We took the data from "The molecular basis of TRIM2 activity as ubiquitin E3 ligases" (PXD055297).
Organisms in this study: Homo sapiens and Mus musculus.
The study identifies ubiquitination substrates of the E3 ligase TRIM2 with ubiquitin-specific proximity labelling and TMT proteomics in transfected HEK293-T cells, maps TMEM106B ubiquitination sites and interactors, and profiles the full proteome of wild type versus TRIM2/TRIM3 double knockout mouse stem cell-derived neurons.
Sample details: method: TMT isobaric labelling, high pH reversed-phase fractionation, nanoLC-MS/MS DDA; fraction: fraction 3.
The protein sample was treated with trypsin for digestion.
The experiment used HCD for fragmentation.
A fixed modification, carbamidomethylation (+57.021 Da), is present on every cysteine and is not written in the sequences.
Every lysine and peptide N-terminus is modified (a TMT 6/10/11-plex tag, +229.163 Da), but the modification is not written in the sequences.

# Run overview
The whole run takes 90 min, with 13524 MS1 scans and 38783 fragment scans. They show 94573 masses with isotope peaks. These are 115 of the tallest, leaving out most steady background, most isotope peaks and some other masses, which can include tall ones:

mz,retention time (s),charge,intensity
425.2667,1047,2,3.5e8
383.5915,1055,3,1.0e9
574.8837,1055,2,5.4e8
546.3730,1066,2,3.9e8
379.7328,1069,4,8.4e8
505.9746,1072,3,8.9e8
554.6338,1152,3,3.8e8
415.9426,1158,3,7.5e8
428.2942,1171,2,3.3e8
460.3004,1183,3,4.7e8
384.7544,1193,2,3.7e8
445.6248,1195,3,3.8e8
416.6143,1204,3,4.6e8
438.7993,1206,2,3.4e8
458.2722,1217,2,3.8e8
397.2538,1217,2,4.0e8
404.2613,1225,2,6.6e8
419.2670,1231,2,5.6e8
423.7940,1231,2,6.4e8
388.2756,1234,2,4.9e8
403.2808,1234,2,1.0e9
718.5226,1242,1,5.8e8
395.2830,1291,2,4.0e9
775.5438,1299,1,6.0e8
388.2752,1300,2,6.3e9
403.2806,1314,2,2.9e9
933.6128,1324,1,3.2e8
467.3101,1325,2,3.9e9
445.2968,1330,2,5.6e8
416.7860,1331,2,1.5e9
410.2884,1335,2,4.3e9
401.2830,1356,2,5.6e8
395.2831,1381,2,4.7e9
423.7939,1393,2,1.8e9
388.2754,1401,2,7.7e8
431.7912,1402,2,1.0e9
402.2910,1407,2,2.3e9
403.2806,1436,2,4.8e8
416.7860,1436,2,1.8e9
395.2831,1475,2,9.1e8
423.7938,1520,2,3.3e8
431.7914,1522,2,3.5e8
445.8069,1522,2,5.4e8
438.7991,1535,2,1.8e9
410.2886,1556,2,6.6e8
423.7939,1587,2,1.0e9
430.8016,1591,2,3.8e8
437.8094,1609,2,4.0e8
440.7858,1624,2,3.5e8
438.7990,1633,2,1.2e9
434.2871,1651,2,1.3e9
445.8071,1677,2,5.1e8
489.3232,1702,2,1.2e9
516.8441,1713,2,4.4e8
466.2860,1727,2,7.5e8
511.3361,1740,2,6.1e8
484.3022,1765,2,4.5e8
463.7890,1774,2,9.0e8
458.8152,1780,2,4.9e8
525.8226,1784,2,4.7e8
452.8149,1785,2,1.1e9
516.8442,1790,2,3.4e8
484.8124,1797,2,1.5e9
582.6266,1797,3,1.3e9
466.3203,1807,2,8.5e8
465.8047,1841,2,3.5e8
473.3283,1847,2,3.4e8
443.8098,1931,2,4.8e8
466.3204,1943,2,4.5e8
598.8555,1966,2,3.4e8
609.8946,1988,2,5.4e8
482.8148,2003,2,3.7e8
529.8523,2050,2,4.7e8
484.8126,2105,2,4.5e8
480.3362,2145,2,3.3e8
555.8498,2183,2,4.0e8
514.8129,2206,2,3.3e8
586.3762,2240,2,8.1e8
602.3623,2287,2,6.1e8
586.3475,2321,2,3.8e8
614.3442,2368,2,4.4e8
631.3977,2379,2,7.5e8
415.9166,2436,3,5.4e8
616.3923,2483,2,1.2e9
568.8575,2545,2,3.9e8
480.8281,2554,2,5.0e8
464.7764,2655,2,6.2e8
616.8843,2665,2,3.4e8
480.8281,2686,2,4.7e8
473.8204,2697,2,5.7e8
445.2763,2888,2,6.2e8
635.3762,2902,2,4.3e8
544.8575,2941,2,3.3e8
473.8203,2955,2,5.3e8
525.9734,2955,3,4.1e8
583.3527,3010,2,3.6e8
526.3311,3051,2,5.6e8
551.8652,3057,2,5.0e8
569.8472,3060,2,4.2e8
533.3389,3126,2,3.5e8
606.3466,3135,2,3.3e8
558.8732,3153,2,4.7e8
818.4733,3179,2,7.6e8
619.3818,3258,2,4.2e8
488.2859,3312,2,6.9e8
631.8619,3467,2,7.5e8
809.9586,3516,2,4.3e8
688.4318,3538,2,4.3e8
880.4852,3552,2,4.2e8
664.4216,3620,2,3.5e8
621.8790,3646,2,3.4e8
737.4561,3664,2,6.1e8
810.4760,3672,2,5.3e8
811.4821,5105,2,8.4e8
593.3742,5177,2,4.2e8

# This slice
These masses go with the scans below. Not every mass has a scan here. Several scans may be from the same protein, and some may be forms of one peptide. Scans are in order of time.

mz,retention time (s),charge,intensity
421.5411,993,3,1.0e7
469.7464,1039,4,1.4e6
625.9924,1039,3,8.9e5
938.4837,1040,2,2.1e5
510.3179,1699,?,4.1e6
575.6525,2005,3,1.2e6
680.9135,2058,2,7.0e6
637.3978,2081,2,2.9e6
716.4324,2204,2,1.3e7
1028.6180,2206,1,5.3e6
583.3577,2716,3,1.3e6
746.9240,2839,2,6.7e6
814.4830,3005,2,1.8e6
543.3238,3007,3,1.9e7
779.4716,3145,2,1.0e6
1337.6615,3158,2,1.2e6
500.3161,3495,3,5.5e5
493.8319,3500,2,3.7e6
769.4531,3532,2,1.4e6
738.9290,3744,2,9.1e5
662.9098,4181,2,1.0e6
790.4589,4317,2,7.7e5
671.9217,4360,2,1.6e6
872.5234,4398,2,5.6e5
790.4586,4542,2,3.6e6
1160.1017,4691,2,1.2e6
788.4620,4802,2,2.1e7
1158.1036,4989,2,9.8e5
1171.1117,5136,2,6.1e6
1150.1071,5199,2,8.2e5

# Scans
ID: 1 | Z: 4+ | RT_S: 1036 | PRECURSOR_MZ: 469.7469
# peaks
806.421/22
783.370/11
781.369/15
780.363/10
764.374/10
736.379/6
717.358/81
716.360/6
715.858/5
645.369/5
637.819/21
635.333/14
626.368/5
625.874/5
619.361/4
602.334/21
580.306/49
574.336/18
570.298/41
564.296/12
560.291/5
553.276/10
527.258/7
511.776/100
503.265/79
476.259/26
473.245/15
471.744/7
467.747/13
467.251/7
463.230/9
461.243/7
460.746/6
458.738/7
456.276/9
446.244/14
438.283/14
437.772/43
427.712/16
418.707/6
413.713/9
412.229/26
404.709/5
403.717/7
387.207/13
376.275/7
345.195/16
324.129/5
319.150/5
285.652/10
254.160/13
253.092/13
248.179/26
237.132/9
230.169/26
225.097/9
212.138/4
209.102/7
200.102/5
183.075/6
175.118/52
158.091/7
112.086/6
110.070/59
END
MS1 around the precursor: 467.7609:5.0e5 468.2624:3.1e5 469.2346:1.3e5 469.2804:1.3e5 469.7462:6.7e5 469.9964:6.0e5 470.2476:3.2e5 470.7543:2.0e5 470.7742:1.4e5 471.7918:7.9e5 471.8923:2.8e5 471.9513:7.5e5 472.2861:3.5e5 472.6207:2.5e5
Ion assignments: 175.118 = y(1) +R, 473.245 = y(4) +PSN, 570.298 = y(5) +P, 285.652 = y(5)^2, 412.229 = y(7)^2 +PR, 476.259 = y(8)^2 +Q, 511.776 = y(9)^2 +A, 580.306 = y(10)^2 +H, 387.207 = y(10)^3, 637.819 = y(11)^2 +D, 715.858 = y(13)^2 +GV, 345.195 = b(1) +D, 446.244 = b(2) +T, 503.265 = b(3) +G, 602.334 = b(4) +V, 717.358 = b(5) +D, 427.712 = b(6)^2 +H, 463.230 = b(7)^2 +A, 527.258 = b(8)^2 +Q, 158.091 = y(1)-17, 553.276 = y(5)-17, 806.421 = y(7)-17, 403.717 = y(7)-17^2, 467.251 = y(8)-18^2, 467.747 = y(8)-17^2, 418.707 = b(6)-18^2, 574.336 = a(4), 200.102 = int(AQ), 209.102 = int(HA), 225.097 = int(DH-28), 253.092 = int(DH), 254.160 = int(PR), 324.129 = int(DHA), 110.070 = imm(H), 112.086 = imm(R-17), 230.169 = intact tag, 716.360 = y(13)^2 isotope
Interpretation: DTGVDHAQPRPPSNR, probability 99%
Source protein: Transcription intermediary factor 1-alpha (Trim24, Q64127)

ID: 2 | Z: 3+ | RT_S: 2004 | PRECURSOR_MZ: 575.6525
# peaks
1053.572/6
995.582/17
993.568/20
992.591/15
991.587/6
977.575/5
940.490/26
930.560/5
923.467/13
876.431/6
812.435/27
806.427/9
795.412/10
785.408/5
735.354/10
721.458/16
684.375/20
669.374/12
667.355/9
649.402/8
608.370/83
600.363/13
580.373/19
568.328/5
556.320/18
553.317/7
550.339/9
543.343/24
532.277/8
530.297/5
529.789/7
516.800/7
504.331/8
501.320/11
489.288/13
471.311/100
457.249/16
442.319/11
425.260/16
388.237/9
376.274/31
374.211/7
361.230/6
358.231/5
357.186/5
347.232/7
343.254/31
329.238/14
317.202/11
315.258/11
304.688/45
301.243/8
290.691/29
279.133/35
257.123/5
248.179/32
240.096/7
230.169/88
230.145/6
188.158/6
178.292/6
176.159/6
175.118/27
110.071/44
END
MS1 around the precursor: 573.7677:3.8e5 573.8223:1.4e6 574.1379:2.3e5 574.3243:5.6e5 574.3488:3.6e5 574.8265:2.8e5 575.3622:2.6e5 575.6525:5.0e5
Ion assignments: 175.118 = y(1) +R, 374.211 = y(3) +AQ, 876.431 = y(7), 343.254 = b(1) +L, 471.311 = b(2) +Q, 608.370 = b(3) +H, 304.688 = b(3)^2, 721.458 = b(4) +I, 361.230 = b(4)^2, 425.260 = b(5)^2 +Q, 977.575 = b(6) +Q, 489.288 = b(6)^2, 553.317 = b(7)^2 +Q, 357.186 = y(3)-17, 457.249 = y(4)-64, 556.320 = y(5)-64, 684.375 = y(6)-64, 812.435 = y(7)-64, 940.490 = y(8)-64, 1053.572 = y(9)-64, 315.258 = a(1), 580.373 = a(3), 257.123 = int(QQ), 110.071 = imm(H), 230.169 = intact tag
Interpretation: LQHIQQQVM(ox)AQR, probability 99%
Source protein: Transcription intermediary factor 1-alpha (Trim24, Q64127)

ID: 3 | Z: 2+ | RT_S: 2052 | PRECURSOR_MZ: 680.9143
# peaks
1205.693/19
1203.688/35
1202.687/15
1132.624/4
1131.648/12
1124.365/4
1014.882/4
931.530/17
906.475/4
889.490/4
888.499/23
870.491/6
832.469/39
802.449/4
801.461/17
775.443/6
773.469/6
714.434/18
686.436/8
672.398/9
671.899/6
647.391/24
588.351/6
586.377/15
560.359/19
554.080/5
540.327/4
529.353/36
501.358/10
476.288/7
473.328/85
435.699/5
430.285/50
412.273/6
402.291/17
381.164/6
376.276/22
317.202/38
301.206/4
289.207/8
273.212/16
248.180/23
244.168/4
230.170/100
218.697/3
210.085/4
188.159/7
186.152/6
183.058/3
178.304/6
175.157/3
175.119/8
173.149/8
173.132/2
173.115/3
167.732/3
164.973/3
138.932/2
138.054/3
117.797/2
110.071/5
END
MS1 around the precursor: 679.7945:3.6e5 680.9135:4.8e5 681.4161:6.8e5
Ion assignments: 376.276 = y(1) +K, 473.328 = y(2) +P, 560.359 = y(3) +S, 647.391 = y(4) +S, 775.443 = y(5) +Q, 832.469 = y(6) +G, 931.530 = y(7) +V, 317.202 = b(1) +S, 430.285 = b(2) +L, 529.353 = b(3) +V, 586.377 = b(4) +G, 714.434 = b(5) +Q, 801.461 = b(6) +S, 888.499 = b(7) +S, 412.273 = b(2)-18, 870.491 = b(7)-18, 289.207 = a(1), 402.291 = a(2), 501.358 = a(3), 686.436 = a(5), 773.469 = a(6), 672.398 = p-17^2, 230.170 = intact tag
Interpretation: SLVGQSSPK, probability 99%
Source protein: Nucleolar protein 58 (Nop58, Q6DFW4)

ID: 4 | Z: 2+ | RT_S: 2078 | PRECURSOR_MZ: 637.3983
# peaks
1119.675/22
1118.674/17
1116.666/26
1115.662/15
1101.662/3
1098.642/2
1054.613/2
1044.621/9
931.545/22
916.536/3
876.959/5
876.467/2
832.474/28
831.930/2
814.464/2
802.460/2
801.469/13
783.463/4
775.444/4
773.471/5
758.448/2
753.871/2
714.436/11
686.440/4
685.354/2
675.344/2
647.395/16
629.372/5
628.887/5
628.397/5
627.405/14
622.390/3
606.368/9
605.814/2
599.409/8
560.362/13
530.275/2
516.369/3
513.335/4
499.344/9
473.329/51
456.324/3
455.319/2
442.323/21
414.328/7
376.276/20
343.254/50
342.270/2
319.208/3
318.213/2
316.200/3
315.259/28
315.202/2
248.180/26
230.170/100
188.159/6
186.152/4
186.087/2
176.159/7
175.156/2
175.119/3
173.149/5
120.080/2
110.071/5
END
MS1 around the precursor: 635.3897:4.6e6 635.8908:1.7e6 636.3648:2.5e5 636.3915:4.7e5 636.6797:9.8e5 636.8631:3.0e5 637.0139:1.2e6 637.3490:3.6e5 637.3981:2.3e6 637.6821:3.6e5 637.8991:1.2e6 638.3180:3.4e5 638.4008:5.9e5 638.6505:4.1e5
Compared with scan 3, the neutral mass is about 87.03 Da lighter. The peaks in common include that scan's y(1), y(2), y(3), y(4), y(6) and y(7). Shifted by that mass: that scan's b(2) to 343.254 (b(1) here), b(3) to 442.323 (b(2) here), b(4) to 499.344 (b(3) here), b(5) to 627.405 (b(4) here), b(6) to 714.436 (b(5) here).
Ion assignments: 376.276 = y(1) +K, 473.329 = y(2) +P, 560.362 = y(3) +S, 647.395 = y(4) +S, 832.474 = y(6) +GQ, 931.545 = y(7) +V, 343.254 = b(1) +L, 442.323 = b(2) +V, 499.344 = b(3) +G, 627.405 = b(4) +Q, 714.436 = b(5) +S, 801.469 = b(6) +S, 455.319 = y(2)-18, 814.464 = y(6)-18, 783.463 = b(6)-18, 315.259 = a(1), 414.328 = a(2), 599.409 = a(4), 686.440 = a(5), 773.471 = a(6), 628.397 = p-18^2, 628.887 = p-17^2, 186.087 = int(GQ), 230.170 = intact tag
Interpretation: LVGQSSPK, probability 99%
Source protein: Nucleolar protein 58 (Nop58, Q6DFW4)

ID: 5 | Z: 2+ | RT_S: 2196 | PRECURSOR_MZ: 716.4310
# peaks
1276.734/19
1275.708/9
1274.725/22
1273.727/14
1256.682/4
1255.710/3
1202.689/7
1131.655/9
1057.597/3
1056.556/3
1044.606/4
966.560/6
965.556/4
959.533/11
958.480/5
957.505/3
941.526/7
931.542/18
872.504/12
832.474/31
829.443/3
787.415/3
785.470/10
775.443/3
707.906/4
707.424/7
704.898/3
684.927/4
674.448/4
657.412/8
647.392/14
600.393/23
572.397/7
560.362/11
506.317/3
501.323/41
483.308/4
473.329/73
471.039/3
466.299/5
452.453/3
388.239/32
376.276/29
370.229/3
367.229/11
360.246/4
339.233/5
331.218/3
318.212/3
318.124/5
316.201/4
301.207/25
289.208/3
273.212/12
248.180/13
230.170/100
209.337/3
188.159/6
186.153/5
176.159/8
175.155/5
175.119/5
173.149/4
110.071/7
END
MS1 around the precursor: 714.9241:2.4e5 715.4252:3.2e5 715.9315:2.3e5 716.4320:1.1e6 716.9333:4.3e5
Compared with scan 3, this peptide measures about 71.03 Da heavier. Recurring here: that scan's y(1), y(2), y(3), y(4), y(5), y(6) and y(7). Moved by the same mass: that scan's b(1) to 388.239 (b(2) here), b(2) to 501.323 (b(3) here), b(3) to 600.393 (b(4) here), b(4) to 657.412 (b(5) here), b(5) to 785.470 (b(6) here).
Ion assignments: 376.276 = y(1) +K, 473.329 = y(2) +P, 560.362 = y(3) +S, 647.392 = y(4) +S, 775.443 = y(5) +Q, 832.474 = y(6) +G, 931.542 = y(7) +V, 1131.655 = y(9) +SL, 301.207 = b(1) +A, 388.239 = b(2) +S, 501.323 = b(3) +L, 600.393 = b(4) +V, 657.412 = b(5) +G, 785.470 = b(6) +Q, 872.504 = b(7) +S, 959.533 = b(8) +S, 370.229 = b(2)-18, 483.308 = b(3)-18, 941.526 = b(8)-18, 273.212 = a(1), 360.246 = a(2), 572.397 = a(4), 707.424 = p-18^2, 230.170 = intact tag
Interpretation: ASLVGQSSPK, probability 99%
Source protein: Nucleolar protein 58 (Nop58, Q6DFW4)

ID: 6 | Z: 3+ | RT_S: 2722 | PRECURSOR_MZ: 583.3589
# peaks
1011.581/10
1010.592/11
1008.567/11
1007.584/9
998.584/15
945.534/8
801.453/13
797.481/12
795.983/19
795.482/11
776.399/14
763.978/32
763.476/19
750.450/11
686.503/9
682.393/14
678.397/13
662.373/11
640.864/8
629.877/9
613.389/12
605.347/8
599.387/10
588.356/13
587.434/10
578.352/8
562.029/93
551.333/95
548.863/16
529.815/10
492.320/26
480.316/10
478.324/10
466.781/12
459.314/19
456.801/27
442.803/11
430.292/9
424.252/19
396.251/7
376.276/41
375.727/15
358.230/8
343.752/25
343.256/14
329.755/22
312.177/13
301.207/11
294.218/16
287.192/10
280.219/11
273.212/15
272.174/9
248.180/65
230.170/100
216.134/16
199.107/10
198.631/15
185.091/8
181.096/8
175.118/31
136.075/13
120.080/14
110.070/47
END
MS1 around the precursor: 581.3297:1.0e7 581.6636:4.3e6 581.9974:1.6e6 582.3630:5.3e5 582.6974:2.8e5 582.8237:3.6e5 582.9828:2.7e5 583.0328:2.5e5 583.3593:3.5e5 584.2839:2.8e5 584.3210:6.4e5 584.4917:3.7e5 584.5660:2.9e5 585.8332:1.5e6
Ion assignments: 376.276 = y(1) +K, 587.434 = b(1) +K, 294.218 = b(1)^2, 686.503 = b(2) +V, 343.752 = b(2)^2, 456.801 = b(4)^2 +PE, 492.320 = b(5)^2 +A, 548.863 = b(6)^2 +L, 613.389 = b(7)^2 +E, 459.314 = y(2)-64, 588.356 = y(3)-64, 678.397 = b(8)-17^2, 562.029 = p-64^3, 230.170 = intact tag
Interpretation: KVPEALEM(ox)K, probability 99%
Source protein: Gamma-aminobutyric acid receptor subunit alpha-3 (Gabra3, P26049)

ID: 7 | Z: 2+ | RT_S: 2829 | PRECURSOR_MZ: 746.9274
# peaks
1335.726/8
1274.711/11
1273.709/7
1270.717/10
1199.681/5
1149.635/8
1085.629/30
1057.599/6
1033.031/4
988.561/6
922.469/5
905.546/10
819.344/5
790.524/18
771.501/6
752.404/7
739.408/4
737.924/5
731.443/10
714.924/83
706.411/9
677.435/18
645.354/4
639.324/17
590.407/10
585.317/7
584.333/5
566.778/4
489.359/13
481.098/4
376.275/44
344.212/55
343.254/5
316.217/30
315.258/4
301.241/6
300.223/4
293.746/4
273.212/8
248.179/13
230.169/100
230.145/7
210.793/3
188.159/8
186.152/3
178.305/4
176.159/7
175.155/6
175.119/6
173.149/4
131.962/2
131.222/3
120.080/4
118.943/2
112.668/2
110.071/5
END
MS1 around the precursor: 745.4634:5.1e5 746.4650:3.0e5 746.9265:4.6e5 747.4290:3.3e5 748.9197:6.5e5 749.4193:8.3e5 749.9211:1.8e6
Ion assignments: 376.275 = y(1) +K, 489.359 = y(2) +I, 590.407 = y(3) +T, 677.435 = y(4) +S, 790.524 = y(5) +L, 905.546 = y(6) +D, 1149.635 = y(8) +PM(ox), 344.212 = b(1) +N, 639.324 = b(4)-64, 316.217 = a(1), 714.924 = p-64^2, 737.924 = p-18^2, 230.169 = intact tag
Interpretation: NPM(ox)DLSTIK, probability 99%
Source protein: Transcription intermediary factor 1-alpha (Trim24, Q64127) (or a close relative)

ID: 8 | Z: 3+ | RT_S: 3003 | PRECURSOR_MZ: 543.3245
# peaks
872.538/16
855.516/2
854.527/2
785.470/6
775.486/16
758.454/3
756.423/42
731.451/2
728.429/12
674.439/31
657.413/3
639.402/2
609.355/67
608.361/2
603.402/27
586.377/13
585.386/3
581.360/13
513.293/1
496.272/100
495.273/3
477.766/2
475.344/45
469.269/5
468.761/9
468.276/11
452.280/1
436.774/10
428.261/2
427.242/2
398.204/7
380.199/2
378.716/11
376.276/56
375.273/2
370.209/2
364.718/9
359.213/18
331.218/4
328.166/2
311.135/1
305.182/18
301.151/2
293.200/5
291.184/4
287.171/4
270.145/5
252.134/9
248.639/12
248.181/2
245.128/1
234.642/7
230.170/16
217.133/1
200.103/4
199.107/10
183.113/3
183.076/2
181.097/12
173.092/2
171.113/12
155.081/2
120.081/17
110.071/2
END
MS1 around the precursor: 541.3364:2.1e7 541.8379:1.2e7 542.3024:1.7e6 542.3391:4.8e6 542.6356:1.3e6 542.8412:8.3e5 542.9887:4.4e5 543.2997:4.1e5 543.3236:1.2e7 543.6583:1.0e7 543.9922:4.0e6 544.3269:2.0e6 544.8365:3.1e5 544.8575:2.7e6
Ion assignments: 376.276 = y(1) +K, 475.344 = y(2) +V, 603.402 = y(3) +Q, 674.439 = y(4) +A, 775.486 = y(5) +T, 872.538 = y(6) +P, 436.774 = y(6)^2, 359.213 = b(1) +E, 496.272 = b(2) +H, 248.639 = b(2)^2, 609.355 = b(3) +L, 305.182 = b(3)^2, 756.423 = b(4) +F, 378.716 = b(4)^2, 427.242 = b(5)^2 +P, 477.766 = b(6)^2 +T, 586.377 = y(3)-17, 657.413 = y(4)-17, 758.454 = y(5)-17, 854.527 = y(6)-18, 855.516 = y(6)-17, 428.261 = y(6)-17^2, 468.761 = b(6)-18^2, 331.218 = a(1), 468.276 = a(2), 581.360 = a(3), 728.429 = a(4), 155.081 = int(TA-18), 171.113 = int(PT-28), 173.092 = int(TA), 181.097 = int(PT-18), 199.107 = int(PT), 200.103 = int(AQ), 217.133 = int(FP-28), 245.128 = int(FP), 252.134 = int(PTA-18), 270.145 = int(PTA), 301.151 = int(TAQ), 398.204 = int(PTAQ), 495.273 = int(HLFP), 110.071 = imm(H), 120.081 = imm(F), 230.170 = intact tag
Interpretation: EHLFPTAQVK, probability 99%
Source protein: Short-chain specific acyl-CoA dehydrogenase, mitochondrial (Acads, Q07417)

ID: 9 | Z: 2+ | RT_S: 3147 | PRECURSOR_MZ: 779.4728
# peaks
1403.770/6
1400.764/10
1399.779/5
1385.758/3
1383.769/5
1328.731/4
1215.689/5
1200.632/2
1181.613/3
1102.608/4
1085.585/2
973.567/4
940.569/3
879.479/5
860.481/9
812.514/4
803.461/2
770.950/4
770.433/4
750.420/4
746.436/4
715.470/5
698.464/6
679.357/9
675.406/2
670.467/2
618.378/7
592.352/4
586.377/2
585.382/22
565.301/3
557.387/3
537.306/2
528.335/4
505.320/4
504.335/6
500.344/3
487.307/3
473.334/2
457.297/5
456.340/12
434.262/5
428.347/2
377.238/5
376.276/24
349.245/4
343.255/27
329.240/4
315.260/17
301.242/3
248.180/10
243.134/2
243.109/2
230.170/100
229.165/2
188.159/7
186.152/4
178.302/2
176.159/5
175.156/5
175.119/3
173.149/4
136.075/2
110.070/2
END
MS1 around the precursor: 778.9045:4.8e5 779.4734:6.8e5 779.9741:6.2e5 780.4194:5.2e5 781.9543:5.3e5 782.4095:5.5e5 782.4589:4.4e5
Ion assignments: 376.276 = y(1) +K, 504.335 = y(2) +Q, 618.378 = y(3) +N, 746.436 = y(4) +Q, 860.481 = y(5) +N, 973.567 = y(6) +I, 1102.608 = y(7) +E, 1215.689 = y(8) +I, 343.255 = b(1) +I, 456.340 = b(2) +I, 585.382 = b(3) +E, 698.464 = b(4) +I, 812.514 = b(5) +N, 940.569 = b(6) +Q, 487.307 = y(2)-17, 1085.585 = y(7)-17, 315.260 = a(1), 428.347 = a(2), 557.387 = a(3), 670.467 = a(4), 230.170 = intact tag
Interpretation: IIEINQNQK, probability 99%
Source protein: Transcription intermediary factor 1-alpha (Trim24, Q64127)

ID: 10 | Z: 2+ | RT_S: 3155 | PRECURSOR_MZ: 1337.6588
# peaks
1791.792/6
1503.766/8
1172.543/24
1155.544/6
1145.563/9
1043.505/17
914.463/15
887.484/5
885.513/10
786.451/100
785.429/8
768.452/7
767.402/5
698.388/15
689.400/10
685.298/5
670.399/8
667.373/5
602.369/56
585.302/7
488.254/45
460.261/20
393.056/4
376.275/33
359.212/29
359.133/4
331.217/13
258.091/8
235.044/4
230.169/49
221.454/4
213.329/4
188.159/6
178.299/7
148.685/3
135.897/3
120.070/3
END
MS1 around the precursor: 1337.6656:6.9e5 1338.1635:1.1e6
Ion assignments: 376.275 = y(1) +K, 602.369 = y(3) +PE, 689.400 = y(4) +S, 786.451 = y(5) +P, 885.513 = y(6) +V, 359.212 = b(1) +E, 488.254 = b(2) +E, 585.302 = b(3) +P, 698.388 = b(4) +L, 785.429 = b(5) +S, 914.463 = b(6) +E, 1043.505 = b(7) +E, 1172.543 = b(8) +E, 331.217 = a(1), 460.261 = a(2), 670.399 = a(4), 258.091 = int(PC), 685.298 = int(PLSEEE), 230.169 = intact tag
Interpretation: EEPLSEEEPCTSTAVPSPEK, probability 99%
Source protein: Nucleolar protein 58 (Nop58, Q6DFW4)

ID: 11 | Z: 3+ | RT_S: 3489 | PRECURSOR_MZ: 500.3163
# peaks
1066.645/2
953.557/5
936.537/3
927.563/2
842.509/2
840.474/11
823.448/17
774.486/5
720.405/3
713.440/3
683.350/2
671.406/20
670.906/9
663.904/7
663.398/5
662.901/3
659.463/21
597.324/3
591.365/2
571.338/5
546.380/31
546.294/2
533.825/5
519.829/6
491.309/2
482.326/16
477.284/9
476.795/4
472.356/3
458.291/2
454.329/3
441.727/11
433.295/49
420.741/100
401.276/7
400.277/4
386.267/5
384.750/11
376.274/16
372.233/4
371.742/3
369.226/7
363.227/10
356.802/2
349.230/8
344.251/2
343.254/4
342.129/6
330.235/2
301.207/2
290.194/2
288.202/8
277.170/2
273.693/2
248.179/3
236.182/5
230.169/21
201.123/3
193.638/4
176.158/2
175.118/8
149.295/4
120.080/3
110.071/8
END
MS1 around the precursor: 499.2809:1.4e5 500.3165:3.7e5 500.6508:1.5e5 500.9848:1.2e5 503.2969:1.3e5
Ion assignments: 376.274 = y(1) +K, 433.295 = y(2) +G, 546.380 = y(3) +L, 273.693 = y(3)^2, 659.463 = y(4) +I, 330.235 = y(4)^2, 774.486 = y(5) +D, 386.267 = b(1) +R, 193.638 = b(1)^2, 363.227 = b(4)^2 +IPE, 840.474 = b(5) +D, 420.741 = b(5)^2, 953.557 = b(6) +I, 477.284 = b(6)^2, 1066.645 = b(7) +L, 533.825 = b(7)^2, 482.326 = b(2)-17, 290.194 = b(3)-17^2, 823.448 = b(5)-17, 936.537 = b(6)-17, 342.129 = int(PED), 230.169 = intact tag
Interpretation: RIPEDILGK, probability 99%
Source protein: Dual specificity mitogen-activated protein kinase kinase 2 (Map2k2, Q63932)

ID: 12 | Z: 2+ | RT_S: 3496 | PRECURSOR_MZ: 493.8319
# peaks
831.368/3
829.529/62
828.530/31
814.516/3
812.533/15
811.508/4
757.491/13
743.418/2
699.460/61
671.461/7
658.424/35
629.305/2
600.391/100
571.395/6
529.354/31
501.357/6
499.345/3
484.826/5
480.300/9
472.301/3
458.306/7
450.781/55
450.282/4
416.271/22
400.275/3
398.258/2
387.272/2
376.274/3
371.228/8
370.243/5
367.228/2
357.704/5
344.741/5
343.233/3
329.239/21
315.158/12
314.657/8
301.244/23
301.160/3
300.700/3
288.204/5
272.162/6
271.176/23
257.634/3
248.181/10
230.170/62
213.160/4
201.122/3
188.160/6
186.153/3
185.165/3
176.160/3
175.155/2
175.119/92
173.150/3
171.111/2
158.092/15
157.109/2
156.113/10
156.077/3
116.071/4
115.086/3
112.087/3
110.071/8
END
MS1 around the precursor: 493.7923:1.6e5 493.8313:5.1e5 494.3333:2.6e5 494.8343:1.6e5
Ion assignments: 175.119 = y(1) +R, 288.204 = y(2) +L, 387.272 = y(3) +V, 458.306 = y(4) +A, 571.395 = y(5) +I, 658.424 = y(6) +S, 329.239 = b(1) +V, 416.271 = b(2) +S, 529.354 = b(3) +I, 600.391 = b(4) +A, 699.460 = b(5) +V, 157.109 = y(1)-18, 158.092 = y(1)-17, 271.176 = y(2)-17, 370.243 = y(3)-17, 398.258 = b(2)-18, 301.244 = a(1), 501.357 = a(3), 671.461 = a(5), 484.826 = p-18^2, 171.111 = int(AV), 185.165 = int(VL-28), 201.122 = int(SI), 213.160 = int(VL), 272.162 = int(SIA), 371.228 = int(SIAV), 112.087 = imm(R-17), 230.170 = intact tag
Interpretation: VSIAVLR, probability 99%
Source protein: Dual specificity mitogen-activated protein kinase kinase 2 (Map2k2, Q63932)

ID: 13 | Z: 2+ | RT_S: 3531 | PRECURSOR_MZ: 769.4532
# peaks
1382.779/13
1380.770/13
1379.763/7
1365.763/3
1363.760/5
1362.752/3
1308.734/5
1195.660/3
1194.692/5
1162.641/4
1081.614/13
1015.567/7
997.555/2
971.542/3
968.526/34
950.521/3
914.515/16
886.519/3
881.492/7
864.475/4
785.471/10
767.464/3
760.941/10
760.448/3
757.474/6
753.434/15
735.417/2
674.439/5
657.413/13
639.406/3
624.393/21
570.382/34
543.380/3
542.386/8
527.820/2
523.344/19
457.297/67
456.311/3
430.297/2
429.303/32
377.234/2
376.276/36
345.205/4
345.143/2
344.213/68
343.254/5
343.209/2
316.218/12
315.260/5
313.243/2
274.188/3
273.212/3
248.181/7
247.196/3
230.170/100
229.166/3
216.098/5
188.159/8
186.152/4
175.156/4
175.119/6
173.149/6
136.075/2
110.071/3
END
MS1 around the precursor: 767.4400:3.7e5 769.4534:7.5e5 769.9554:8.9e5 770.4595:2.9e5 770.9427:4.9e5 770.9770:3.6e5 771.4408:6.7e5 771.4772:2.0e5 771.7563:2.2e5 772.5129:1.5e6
Ion assignments: 376.276 = y(1) +K, 523.344 = y(2) +F, 624.393 = y(3) +T, 753.434 = y(4) +E, 881.492 = y(5) +Q, 968.526 = y(6) +S, 1081.614 = y(7) +I, 1194.692 = y(8) +L, 344.213 = b(1) +N, 457.297 = b(2) +L, 570.382 = b(3) +I, 657.413 = b(4) +S, 785.471 = b(5) +Q, 914.515 = b(6) +E, 1015.567 = b(7) +T, 1162.641 = b(8) +F, 864.475 = y(5)-17, 950.521 = y(6)-18, 639.406 = b(4)-18, 767.464 = b(5)-18, 997.555 = b(7)-18, 316.218 = a(1), 429.303 = a(2), 542.386 = a(3), 757.474 = a(5), 886.519 = a(6), 760.448 = p-18^2, 760.941 = p-17^2, 216.098 = int(SQ), 345.143 = int(SQE), 230.170 = intact tag
Interpretation: NLISQETFK, probability 99%
Source protein: DNA dC->dU-editing enzyme APOBEC-3 (Apobec3, Q99J72)

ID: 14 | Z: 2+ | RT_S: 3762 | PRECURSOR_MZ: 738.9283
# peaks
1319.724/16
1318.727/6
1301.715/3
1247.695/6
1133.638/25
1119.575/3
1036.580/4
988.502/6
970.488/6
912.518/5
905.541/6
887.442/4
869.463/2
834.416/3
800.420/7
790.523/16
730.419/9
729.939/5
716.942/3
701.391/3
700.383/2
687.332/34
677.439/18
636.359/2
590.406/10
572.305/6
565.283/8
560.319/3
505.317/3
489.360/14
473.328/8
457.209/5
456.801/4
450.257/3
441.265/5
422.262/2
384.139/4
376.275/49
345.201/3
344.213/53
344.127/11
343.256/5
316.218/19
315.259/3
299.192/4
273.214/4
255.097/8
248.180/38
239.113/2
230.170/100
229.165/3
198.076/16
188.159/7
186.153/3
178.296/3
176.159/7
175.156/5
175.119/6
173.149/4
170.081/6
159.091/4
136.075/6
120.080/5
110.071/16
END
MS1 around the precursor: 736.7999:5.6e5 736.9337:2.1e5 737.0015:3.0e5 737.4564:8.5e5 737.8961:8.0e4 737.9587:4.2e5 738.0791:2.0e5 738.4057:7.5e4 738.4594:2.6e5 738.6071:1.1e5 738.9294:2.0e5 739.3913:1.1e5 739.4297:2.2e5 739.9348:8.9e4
Against scan 7, the neutral mass is about 16.00 Da lighter. Shared peaks include that scan's b(1), y(1), y(2), y(3), y(4), y(5) and y(6). Moved by the same mass: scan 7's y(8) to 1133.638.
Ion assignments: 376.275 = y(1) +K, 489.360 = y(2) +I, 590.406 = y(3) +T, 677.439 = y(4) +S, 790.523 = y(5) +L, 905.541 = y(6) +D, 1036.580 = y(7) +M, 1133.638 = y(8) +P, 344.213 = b(1) +N, 441.265 = b(2) +P, 572.305 = b(3) +M, 687.332 = b(4) +D, 800.420 = b(5) +L, 887.442 = b(6) +S, 988.502 = b(7) +T, 970.488 = b(7)-18, 316.218 = a(1), 730.419 = p-17^2, 344.127 = int(PMD), 457.209 = int(PMDL), 230.170 = intact tag
Interpretation: NPMDLSTIK, probability 99%
Source protein: Transcription intermediary factor 1-alpha (Trim24, Q64127) (or a close relative)

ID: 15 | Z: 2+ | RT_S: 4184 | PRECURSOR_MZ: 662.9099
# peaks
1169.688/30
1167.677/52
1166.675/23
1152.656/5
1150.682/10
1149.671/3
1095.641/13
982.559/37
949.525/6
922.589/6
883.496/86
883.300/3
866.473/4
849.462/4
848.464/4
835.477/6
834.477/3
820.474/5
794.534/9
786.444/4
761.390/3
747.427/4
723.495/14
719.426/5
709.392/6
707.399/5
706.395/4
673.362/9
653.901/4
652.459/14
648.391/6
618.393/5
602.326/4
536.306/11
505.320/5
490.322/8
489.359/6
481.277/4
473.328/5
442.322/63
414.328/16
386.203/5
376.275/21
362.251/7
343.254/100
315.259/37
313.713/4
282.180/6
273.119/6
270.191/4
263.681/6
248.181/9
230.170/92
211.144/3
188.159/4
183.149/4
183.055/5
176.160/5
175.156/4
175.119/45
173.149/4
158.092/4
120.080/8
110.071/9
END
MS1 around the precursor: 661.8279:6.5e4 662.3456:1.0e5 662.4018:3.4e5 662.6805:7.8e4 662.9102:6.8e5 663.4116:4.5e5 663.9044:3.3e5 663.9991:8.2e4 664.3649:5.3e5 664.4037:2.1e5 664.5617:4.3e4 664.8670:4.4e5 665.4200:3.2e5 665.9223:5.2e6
Ion assignments: 175.119 = y(1) +R, 602.326 = y(5), 673.362 = y(6) +A, 786.444 = y(7) +I, 883.496 = y(8) +P, 982.559 = y(9) +V, 343.254 = b(1) +L, 442.322 = b(2) +V, 652.459 = b(4) +PI, 723.495 = b(5) +A, 794.534 = b(6) +A, 922.589 = b(7) +Q, 158.092 = y(1)-17, 273.119 = y(2)-17, 386.203 = y(3)-17, 866.473 = y(8)-17, 315.259 = a(1), 414.328 = a(2), 653.901 = p-18^2, 183.149 = int(PI-28), 211.144 = int(PI), 282.180 = int(PIA), 481.277 = int(PIAAQ), 230.170 = intact tag
Interpretation: LVPIAAQLDR, probability 99%
Source protein: Short-chain specific acyl-CoA dehydrogenase, mitochondrial (Acads, Q07417)

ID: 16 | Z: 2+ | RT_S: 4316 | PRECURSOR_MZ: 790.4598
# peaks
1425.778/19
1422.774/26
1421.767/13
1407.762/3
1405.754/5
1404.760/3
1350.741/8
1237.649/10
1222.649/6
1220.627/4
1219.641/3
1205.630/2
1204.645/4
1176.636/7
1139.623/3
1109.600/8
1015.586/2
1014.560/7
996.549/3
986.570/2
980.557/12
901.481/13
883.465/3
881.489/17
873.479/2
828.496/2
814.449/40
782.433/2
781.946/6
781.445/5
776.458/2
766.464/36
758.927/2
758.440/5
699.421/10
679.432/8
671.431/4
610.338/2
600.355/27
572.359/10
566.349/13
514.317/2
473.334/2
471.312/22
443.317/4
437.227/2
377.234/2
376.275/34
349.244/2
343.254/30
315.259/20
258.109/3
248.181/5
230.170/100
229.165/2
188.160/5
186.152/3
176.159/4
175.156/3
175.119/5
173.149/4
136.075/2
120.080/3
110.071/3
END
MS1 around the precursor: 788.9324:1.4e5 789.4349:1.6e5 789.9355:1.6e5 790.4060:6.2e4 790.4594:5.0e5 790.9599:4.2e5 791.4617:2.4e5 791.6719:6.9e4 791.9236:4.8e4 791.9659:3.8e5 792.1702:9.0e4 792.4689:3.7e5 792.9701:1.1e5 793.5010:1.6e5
Ion assignments: 376.275 = y(1) +K, 566.349 = y(2) +W(kyn), 679.432 = y(3) +L, 766.464 = y(4) +S, 881.489 = y(5) +D, 980.557 = y(6) +V, 1109.600 = y(7) +E, 1237.649 = y(8) +Q, 343.254 = b(1) +L, 471.312 = b(2) +Q, 600.355 = b(3) +E, 699.421 = b(4) +V, 814.449 = b(5) +D, 901.481 = b(6) +S, 1014.560 = b(7) +L, 1204.645 = b(8) +W(kyn), 1219.641 = y(8)-18, 1220.627 = y(8)-17, 883.465 = b(6)-18, 996.549 = b(7)-18, 315.259 = a(1), 443.317 = a(2), 572.359 = a(3), 671.431 = a(4), 986.570 = a(7), 1176.636 = a(8), 781.445 = p-18^2, 781.946 = p-17^2, 258.109 = int(QE), 230.170 = intact tag
Interpretation: LQEVDSLW(kyn)K, probability 90%
Source protein: Nucleolar protein 58 (Nop58, Q6DFW4)

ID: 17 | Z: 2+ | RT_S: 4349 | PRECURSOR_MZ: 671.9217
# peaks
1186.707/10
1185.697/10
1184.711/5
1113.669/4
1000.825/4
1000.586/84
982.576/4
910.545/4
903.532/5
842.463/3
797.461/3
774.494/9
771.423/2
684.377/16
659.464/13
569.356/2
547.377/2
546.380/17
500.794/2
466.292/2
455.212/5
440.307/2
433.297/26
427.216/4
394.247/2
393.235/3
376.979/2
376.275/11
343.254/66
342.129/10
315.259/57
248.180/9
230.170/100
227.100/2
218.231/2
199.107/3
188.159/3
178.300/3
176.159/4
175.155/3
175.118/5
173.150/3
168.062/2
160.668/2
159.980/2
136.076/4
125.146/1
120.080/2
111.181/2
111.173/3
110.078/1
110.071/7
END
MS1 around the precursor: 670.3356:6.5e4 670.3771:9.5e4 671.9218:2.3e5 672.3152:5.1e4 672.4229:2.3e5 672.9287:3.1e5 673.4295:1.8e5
Compared with scan 11, this peptide measures about 156.10 Da lighter. Recurring here: scan 11's y(1), y(2), y(3), y(4) and y(5). Shifted by that mass: that scan's b(5) to 684.377 (b(4) here), b(6) to 797.461 (b(5) here), b(7) to 910.545 (b(6) here).
Ion assignments: 376.275 = y(1) +K, 433.297 = y(2) +G, 546.380 = y(3) +L, 659.464 = y(4) +I, 774.494 = y(5) +D, 903.532 = y(6) +E, 1000.586 = y(7) +P, 500.794 = y(7)^2, 343.254 = b(1) +I, 440.307 = b(2) +P, 569.356 = b(3) +E, 684.377 = b(4) +D, 797.461 = b(5) +I, 910.545 = b(6) +L, 982.576 = y(7)-18, 315.259 = a(1), 199.107 = int(PE-28), 227.100 = int(PE), 342.129 = int(PED), 455.212 = int(PEDI), 230.170 = intact tag
Interpretation: IPEDILGK, probability 95%
Source protein: Dual specificity mitogen-activated protein kinase kinase 2 (Map2k2, Q63932) (or a close relative)

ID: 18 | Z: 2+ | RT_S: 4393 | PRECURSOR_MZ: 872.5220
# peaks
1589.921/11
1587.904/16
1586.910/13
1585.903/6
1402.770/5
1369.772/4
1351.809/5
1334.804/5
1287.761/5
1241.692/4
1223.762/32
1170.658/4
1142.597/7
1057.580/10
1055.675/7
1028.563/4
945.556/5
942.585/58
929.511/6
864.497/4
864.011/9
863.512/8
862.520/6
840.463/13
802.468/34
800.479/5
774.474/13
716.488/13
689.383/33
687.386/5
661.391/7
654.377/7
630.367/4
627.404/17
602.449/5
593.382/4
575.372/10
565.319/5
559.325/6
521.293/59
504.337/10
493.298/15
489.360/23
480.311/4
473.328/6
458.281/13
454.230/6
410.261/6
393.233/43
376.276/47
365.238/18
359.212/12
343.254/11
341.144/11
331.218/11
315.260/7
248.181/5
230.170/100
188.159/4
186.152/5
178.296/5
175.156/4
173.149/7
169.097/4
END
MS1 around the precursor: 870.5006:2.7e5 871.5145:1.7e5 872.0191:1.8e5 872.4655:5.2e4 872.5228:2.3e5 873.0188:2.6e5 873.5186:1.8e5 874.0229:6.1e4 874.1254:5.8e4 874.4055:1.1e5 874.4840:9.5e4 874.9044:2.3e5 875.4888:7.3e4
Ion assignments: 376.276 = y(1) +K, 489.360 = y(2) +L, 602.449 = y(3) +I, 716.488 = y(4) +N, 942.585 = y(6) +PE, 1055.675 = y(7) +L, 1223.762 = y(9) +PA, 1351.809 = y(10) +Q, 393.233 = b(1) +Y, 521.293 = b(2) +Q, 689.383 = b(4) +PA, 802.468 = b(5) +L, 1028.563 = b(7) +PE, 1142.597 = b(8) +N, 1334.804 = y(10)-17, 365.238 = a(1), 493.298 = a(2), 661.391 = a(4), 774.474 = a(5), 863.512 = p-18^2, 864.011 = p-17^2, 169.097 = int(PA), 341.144 = int(PEN), 454.230 = int(LPEN), 230.170 = intact tag
Interpretation: YQPALPENILK, probability 99%
Source protein: Glycoprotein-N-acetylgalactosamine 3-beta-galactosyltransferase 1 (C1galt1, Q9JJ06)

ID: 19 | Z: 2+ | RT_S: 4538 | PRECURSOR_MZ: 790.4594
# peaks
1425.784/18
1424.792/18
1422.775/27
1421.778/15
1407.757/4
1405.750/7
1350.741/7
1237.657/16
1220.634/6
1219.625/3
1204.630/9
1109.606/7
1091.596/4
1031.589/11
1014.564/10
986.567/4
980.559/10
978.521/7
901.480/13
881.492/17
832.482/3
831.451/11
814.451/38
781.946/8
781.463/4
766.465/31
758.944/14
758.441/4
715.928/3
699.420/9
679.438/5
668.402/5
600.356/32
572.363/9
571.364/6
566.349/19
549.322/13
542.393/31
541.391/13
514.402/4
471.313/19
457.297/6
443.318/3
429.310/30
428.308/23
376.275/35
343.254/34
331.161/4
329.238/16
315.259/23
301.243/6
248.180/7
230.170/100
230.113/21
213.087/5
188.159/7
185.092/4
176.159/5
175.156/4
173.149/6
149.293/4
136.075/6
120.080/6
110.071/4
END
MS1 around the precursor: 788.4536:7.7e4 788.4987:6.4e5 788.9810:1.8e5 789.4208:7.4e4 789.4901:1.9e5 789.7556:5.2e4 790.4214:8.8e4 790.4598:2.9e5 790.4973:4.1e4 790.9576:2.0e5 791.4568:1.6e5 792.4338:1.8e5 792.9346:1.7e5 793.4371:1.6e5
The same precursor as scan 16, but 4 min later. The peaks in common include scan 16's y(1), y(2), y(3), y(4), y(5), y(6), y(7) and y(8).
Ion assignments: 376.275 = y(1) +K, 566.349 = y(2) +W(kyn), 679.438 = y(3) +L, 766.465 = y(4) +S, 881.492 = y(5) +D, 980.559 = y(6) +V, 1109.606 = y(7) +E, 1237.657 = y(8) +Q, 343.254 = b(1) +L, 471.313 = b(2) +Q, 600.356 = b(3) +E, 699.420 = b(4) +V, 814.451 = b(5) +D, 901.480 = b(6) +S, 1014.564 = b(7) +L, 1204.630 = b(8) +W(kyn), 549.322 = y(2)-17, 1091.596 = y(7)-18, 1220.634 = y(8)-17, 315.259 = a(1), 443.318 = a(2), 572.363 = a(3), 986.567 = a(7), 781.946 = p-17^2, 230.170 = intact tag
Interpretation: LQEVDSLW(kyn)K, probability 90%
Source protein: Nucleolar protein 58 (Nop58, Q6DFW4)

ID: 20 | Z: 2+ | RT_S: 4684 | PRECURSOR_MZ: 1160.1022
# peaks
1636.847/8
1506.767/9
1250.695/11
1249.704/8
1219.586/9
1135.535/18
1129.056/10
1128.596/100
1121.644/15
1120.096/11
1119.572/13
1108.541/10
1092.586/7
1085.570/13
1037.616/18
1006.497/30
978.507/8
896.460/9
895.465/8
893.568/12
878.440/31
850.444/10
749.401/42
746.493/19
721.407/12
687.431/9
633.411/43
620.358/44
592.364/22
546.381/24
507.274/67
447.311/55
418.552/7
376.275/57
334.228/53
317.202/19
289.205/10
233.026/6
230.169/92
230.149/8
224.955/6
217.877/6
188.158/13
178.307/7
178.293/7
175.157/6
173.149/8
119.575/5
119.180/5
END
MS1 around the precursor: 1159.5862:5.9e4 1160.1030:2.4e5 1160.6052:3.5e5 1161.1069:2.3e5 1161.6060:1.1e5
Ion assignments: 376.275 = y(1) +K, 447.311 = y(2) +A, 546.381 = y(3) +V, 633.411 = y(4) +S, 746.493 = y(5) +L, 893.568 = y(6) +F, 1037.616 = y(8) +GS, 317.202 = b(1) +S, 507.274 = b(2) +W(kyn), 620.358 = b(3) +I, 749.401 = b(4) +E, 878.440 = b(5) +E, 1006.497 = b(6) +Q, 1135.535 = b(7) +E, 289.205 = a(1), 592.364 = a(3), 721.407 = a(4), 850.444 = a(5), 978.507 = a(6), 230.169 = intact tag
Interpretation: SW(kyn)IEEQEM(ox)GSFLSVAK, probability 90%
Source protein: Cytosol aminopeptidase (Lap3, Q9CPY7)

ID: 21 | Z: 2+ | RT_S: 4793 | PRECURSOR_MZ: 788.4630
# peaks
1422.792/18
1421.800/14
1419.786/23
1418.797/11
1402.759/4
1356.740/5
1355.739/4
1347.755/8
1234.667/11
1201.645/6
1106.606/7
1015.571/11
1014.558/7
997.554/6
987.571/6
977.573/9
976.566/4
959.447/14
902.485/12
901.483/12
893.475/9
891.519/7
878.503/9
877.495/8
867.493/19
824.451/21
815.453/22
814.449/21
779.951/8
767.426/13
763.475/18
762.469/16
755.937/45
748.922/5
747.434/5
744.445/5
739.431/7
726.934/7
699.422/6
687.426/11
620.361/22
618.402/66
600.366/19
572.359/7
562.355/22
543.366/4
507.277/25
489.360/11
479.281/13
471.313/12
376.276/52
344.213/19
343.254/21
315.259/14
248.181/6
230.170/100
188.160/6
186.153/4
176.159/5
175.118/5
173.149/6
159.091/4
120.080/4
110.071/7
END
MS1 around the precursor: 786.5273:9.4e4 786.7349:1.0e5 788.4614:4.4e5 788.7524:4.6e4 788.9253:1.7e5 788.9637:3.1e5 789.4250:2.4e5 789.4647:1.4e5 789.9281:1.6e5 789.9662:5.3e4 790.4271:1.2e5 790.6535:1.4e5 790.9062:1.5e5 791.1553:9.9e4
Relative to scan 19, this peptide measures about 3.99 Da lighter. Shared peaks include scan 19's b(1), b(2), b(4), b(5), b(6), b(7) and y(1). Moved by the same mass: scan 19's y(2) to 562.355, y(4) to 762.469, y(5) to 877.495, y(6) to 976.566.
Ion assignments: 376.276 = y(1) +K, 562.355 = y(2) +W, 762.469 = y(4) +SL, 877.495 = y(5) +D, 976.566 = y(6) +V, 343.254 = b(1) +L, 471.313 = b(2) +Q, 699.422 = b(4) +EV, 814.449 = b(5) +D, 901.483 = b(6) +S, 1014.558 = b(7) +L, 315.259 = a(1), 572.359 = a(3), 779.951 = p-17^2, 159.091 = imm(W), 230.170 = intact tag, 815.453 = b(5) isotope, 902.485 = b(6) isotope
Interpretation: LQEVDSLWK, probability 99%
Source protein: Nucleolar protein 58 (Nop58, Q6DFW4)

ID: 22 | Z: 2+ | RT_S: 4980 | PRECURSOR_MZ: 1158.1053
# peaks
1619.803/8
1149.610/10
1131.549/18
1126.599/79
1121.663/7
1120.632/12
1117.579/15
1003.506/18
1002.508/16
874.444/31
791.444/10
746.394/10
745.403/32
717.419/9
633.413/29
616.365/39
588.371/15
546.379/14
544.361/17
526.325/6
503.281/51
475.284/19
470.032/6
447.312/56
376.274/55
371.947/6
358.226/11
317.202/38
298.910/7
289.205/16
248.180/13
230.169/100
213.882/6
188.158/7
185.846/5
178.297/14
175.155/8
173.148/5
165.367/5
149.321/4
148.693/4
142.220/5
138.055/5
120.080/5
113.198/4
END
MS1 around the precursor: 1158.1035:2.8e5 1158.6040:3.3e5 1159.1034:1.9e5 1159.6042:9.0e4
Against scan 20, this peptide measures about 3.99 Da lighter. Recurring here: scan 20's b(1), y(1), y(2), y(3) and y(4). Shifted by that mass: that scan's b(2) to 503.281, b(3) to 616.365, b(4) to 745.403, b(5) to 874.444, b(6) to 1002.508.
Ion assignments: 376.274 = y(1) +K, 447.312 = y(2) +A, 546.379 = y(3) +V, 633.413 = y(4) +S, 317.202 = b(1) +S, 503.281 = b(2) +W, 616.365 = b(3) +I, 745.403 = b(4) +E, 874.444 = b(5) +E, 1002.508 = b(6) +Q, 1131.549 = b(7) +E, 289.205 = a(1), 475.284 = a(2), 588.371 = a(3), 120.080 = imm(F), 230.169 = intact tag, 1003.506 = b(6) isotope
Interpretation: SWIEEQEM(ox)GSFLSVAK, probability 99%
Source protein: Cytosol aminopeptidase (Lap3, Q9CPY7)

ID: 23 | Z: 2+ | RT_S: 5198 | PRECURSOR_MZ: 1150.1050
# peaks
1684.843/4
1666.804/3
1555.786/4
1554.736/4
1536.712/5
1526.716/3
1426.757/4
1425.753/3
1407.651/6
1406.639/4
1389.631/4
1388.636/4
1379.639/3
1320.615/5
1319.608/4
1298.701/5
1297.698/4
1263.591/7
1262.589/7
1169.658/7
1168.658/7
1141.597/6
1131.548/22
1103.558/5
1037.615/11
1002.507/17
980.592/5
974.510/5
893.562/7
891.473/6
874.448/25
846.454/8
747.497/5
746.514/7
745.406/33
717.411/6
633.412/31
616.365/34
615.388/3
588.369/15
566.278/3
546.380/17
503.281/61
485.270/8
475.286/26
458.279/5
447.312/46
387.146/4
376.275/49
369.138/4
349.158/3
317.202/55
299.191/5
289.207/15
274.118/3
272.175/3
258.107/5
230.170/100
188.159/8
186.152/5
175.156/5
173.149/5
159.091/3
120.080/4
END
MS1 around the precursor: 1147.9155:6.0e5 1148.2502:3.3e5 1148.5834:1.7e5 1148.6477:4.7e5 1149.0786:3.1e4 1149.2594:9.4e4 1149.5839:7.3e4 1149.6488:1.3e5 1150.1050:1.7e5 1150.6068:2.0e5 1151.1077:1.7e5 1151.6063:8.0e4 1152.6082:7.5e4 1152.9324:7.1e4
Relative to scan 22, this peptide measures about 16.00 Da lighter. The peaks in common include scan 22's b(4), b(5), b(6), b(7), y(1), y(2), y(3) and y(4).
Ion assignments: 376.275 = y(1) +K, 447.312 = y(2) +A, 546.380 = y(3) +V, 633.412 = y(4) +S, 893.562 = y(6) +FL, 980.592 = y(7) +S, 1037.615 = y(8) +G, 1168.658 = y(9) +M, 1297.698 = y(10) +E, 1425.753 = y(11) +Q, 317.202 = b(1) +S, 503.281 = b(2) +W, 616.365 = b(3) +I, 745.406 = b(4) +E, 874.448 = b(5) +E, 1002.507 = b(6) +Q, 1131.548 = b(7) +E, 1262.589 = b(8) +M, 1319.608 = b(9) +G, 1406.639 = b(10) +S, 1666.804 = b(12) +FL, 485.270 = b(2)-18, 1388.636 = b(10)-18, 289.207 = a(1), 475.286 = a(2), 588.369 = a(3), 717.411 = a(4), 846.454 = a(5), 974.510 = a(6), 1103.558 = a(7), 1141.597 = p-17^2, 258.107 = int(EQ), 120.080 = imm(F), 159.091 = imm(W), 230.170 = intact tag, 1169.658 = y(9) isotope, 1263.591 = b(8) isotope, 1298.701 = y(10) isotope, 1320.615 = b(9) isotope, 1389.631 = b(10)-18 isotope, 1407.651 = b(10) isotope, 1426.757 = y(11) isotope
Interpretation: SWIEEQEMGSFLSVAK, probability 99%
Source protein: Cytosol aminopeptidase (Lap3, Q9CPY7)

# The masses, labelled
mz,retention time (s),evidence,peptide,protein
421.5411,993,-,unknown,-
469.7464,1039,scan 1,DTGVDHAQPRPPSNR,Trim24
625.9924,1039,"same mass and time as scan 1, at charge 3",DTGVDHAQPRPPSNR,Trim24
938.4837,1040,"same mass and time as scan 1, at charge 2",DTGVDHAQPRPPSNR,Trim24
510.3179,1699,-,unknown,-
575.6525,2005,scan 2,LQHIQQQVM(ox)AQR,Trim24
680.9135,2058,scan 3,SLVGQSSPK,Nop58
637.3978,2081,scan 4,LVGQSSPK,Nop58
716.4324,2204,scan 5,ASLVGQSSPK,Nop58
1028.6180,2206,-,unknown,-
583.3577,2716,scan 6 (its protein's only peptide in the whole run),KVPEALEM(ox)K,Gabra3 (rests on one peptide)
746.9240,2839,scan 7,NPM(ox)DLSTIK,Trim24 (or a close relative)
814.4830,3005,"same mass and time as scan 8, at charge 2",EHLFPTAQVK,Acads
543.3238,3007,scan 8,EHLFPTAQVK,Acads
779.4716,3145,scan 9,IIEINQNQK,Trim24
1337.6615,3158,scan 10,EEPLSEEEPCTSTAVPSPEK,Nop58
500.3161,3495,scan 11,RIPEDILGK,Map2k2
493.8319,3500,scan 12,VSIAVLR,Map2k2
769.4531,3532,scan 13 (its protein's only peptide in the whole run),NLISQETFK,Apobec3 (rests on one peptide)
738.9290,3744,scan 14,NPMDLSTIK,Trim24 (or a close relative)
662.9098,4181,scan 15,LVPIAAQLDR,Acads
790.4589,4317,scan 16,LQEVDSLW(kyn)K,Nop58
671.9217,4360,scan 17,IPEDILGK,Map2k2 (or a close relative)
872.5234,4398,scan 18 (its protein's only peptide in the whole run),YQPALPENILK,C1galt1 (rests on one peptide)
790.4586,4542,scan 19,LQEVDSLW(kyn)K,Nop58
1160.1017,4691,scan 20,SW(kyn)IEEQEM(ox)GSFLSVAK,Lap3
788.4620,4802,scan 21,LQEVDSLWK,Nop58
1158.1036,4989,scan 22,SWIEEQEM(ox)GSFLSVAK,Lap3
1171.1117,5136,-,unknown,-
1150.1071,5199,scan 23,SWIEEQEMGSFLSVAK,Lap3

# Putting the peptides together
- Scans 1, 2, 7, 9 and 14: 4 peptides of Transcription intermediary factor 1-alpha (Trim24, Q64127). These scans cover residues 295-303, 470-481, 643-657 and 942-950 of its 1051 residues. 1 of the peptides could also come from a close relative.
- Scans 3, 4, 5, 10, 16, 19 and 21: 5 peptides of Nucleolar protein 58 (Nop58, Q6DFW4). These scans cover residues 22-30, 344-353 and 505-524 of its 536 residues.
- Scans 8 and 15: 2 peptides of Short-chain specific acyl-CoA dehydrogenase, mitochondrial (Acads, Q07417). These scans cover residues 53-72 of its 412 residues.
- Scans 11, 12 and 17: 3 peptides of Dual specificity mitogen-activated protein kinase kinase 2 (Map2k2, Q63932). These scans cover residues 164-179 of its 401 residues. 1 of the peptides could also come from a close relative.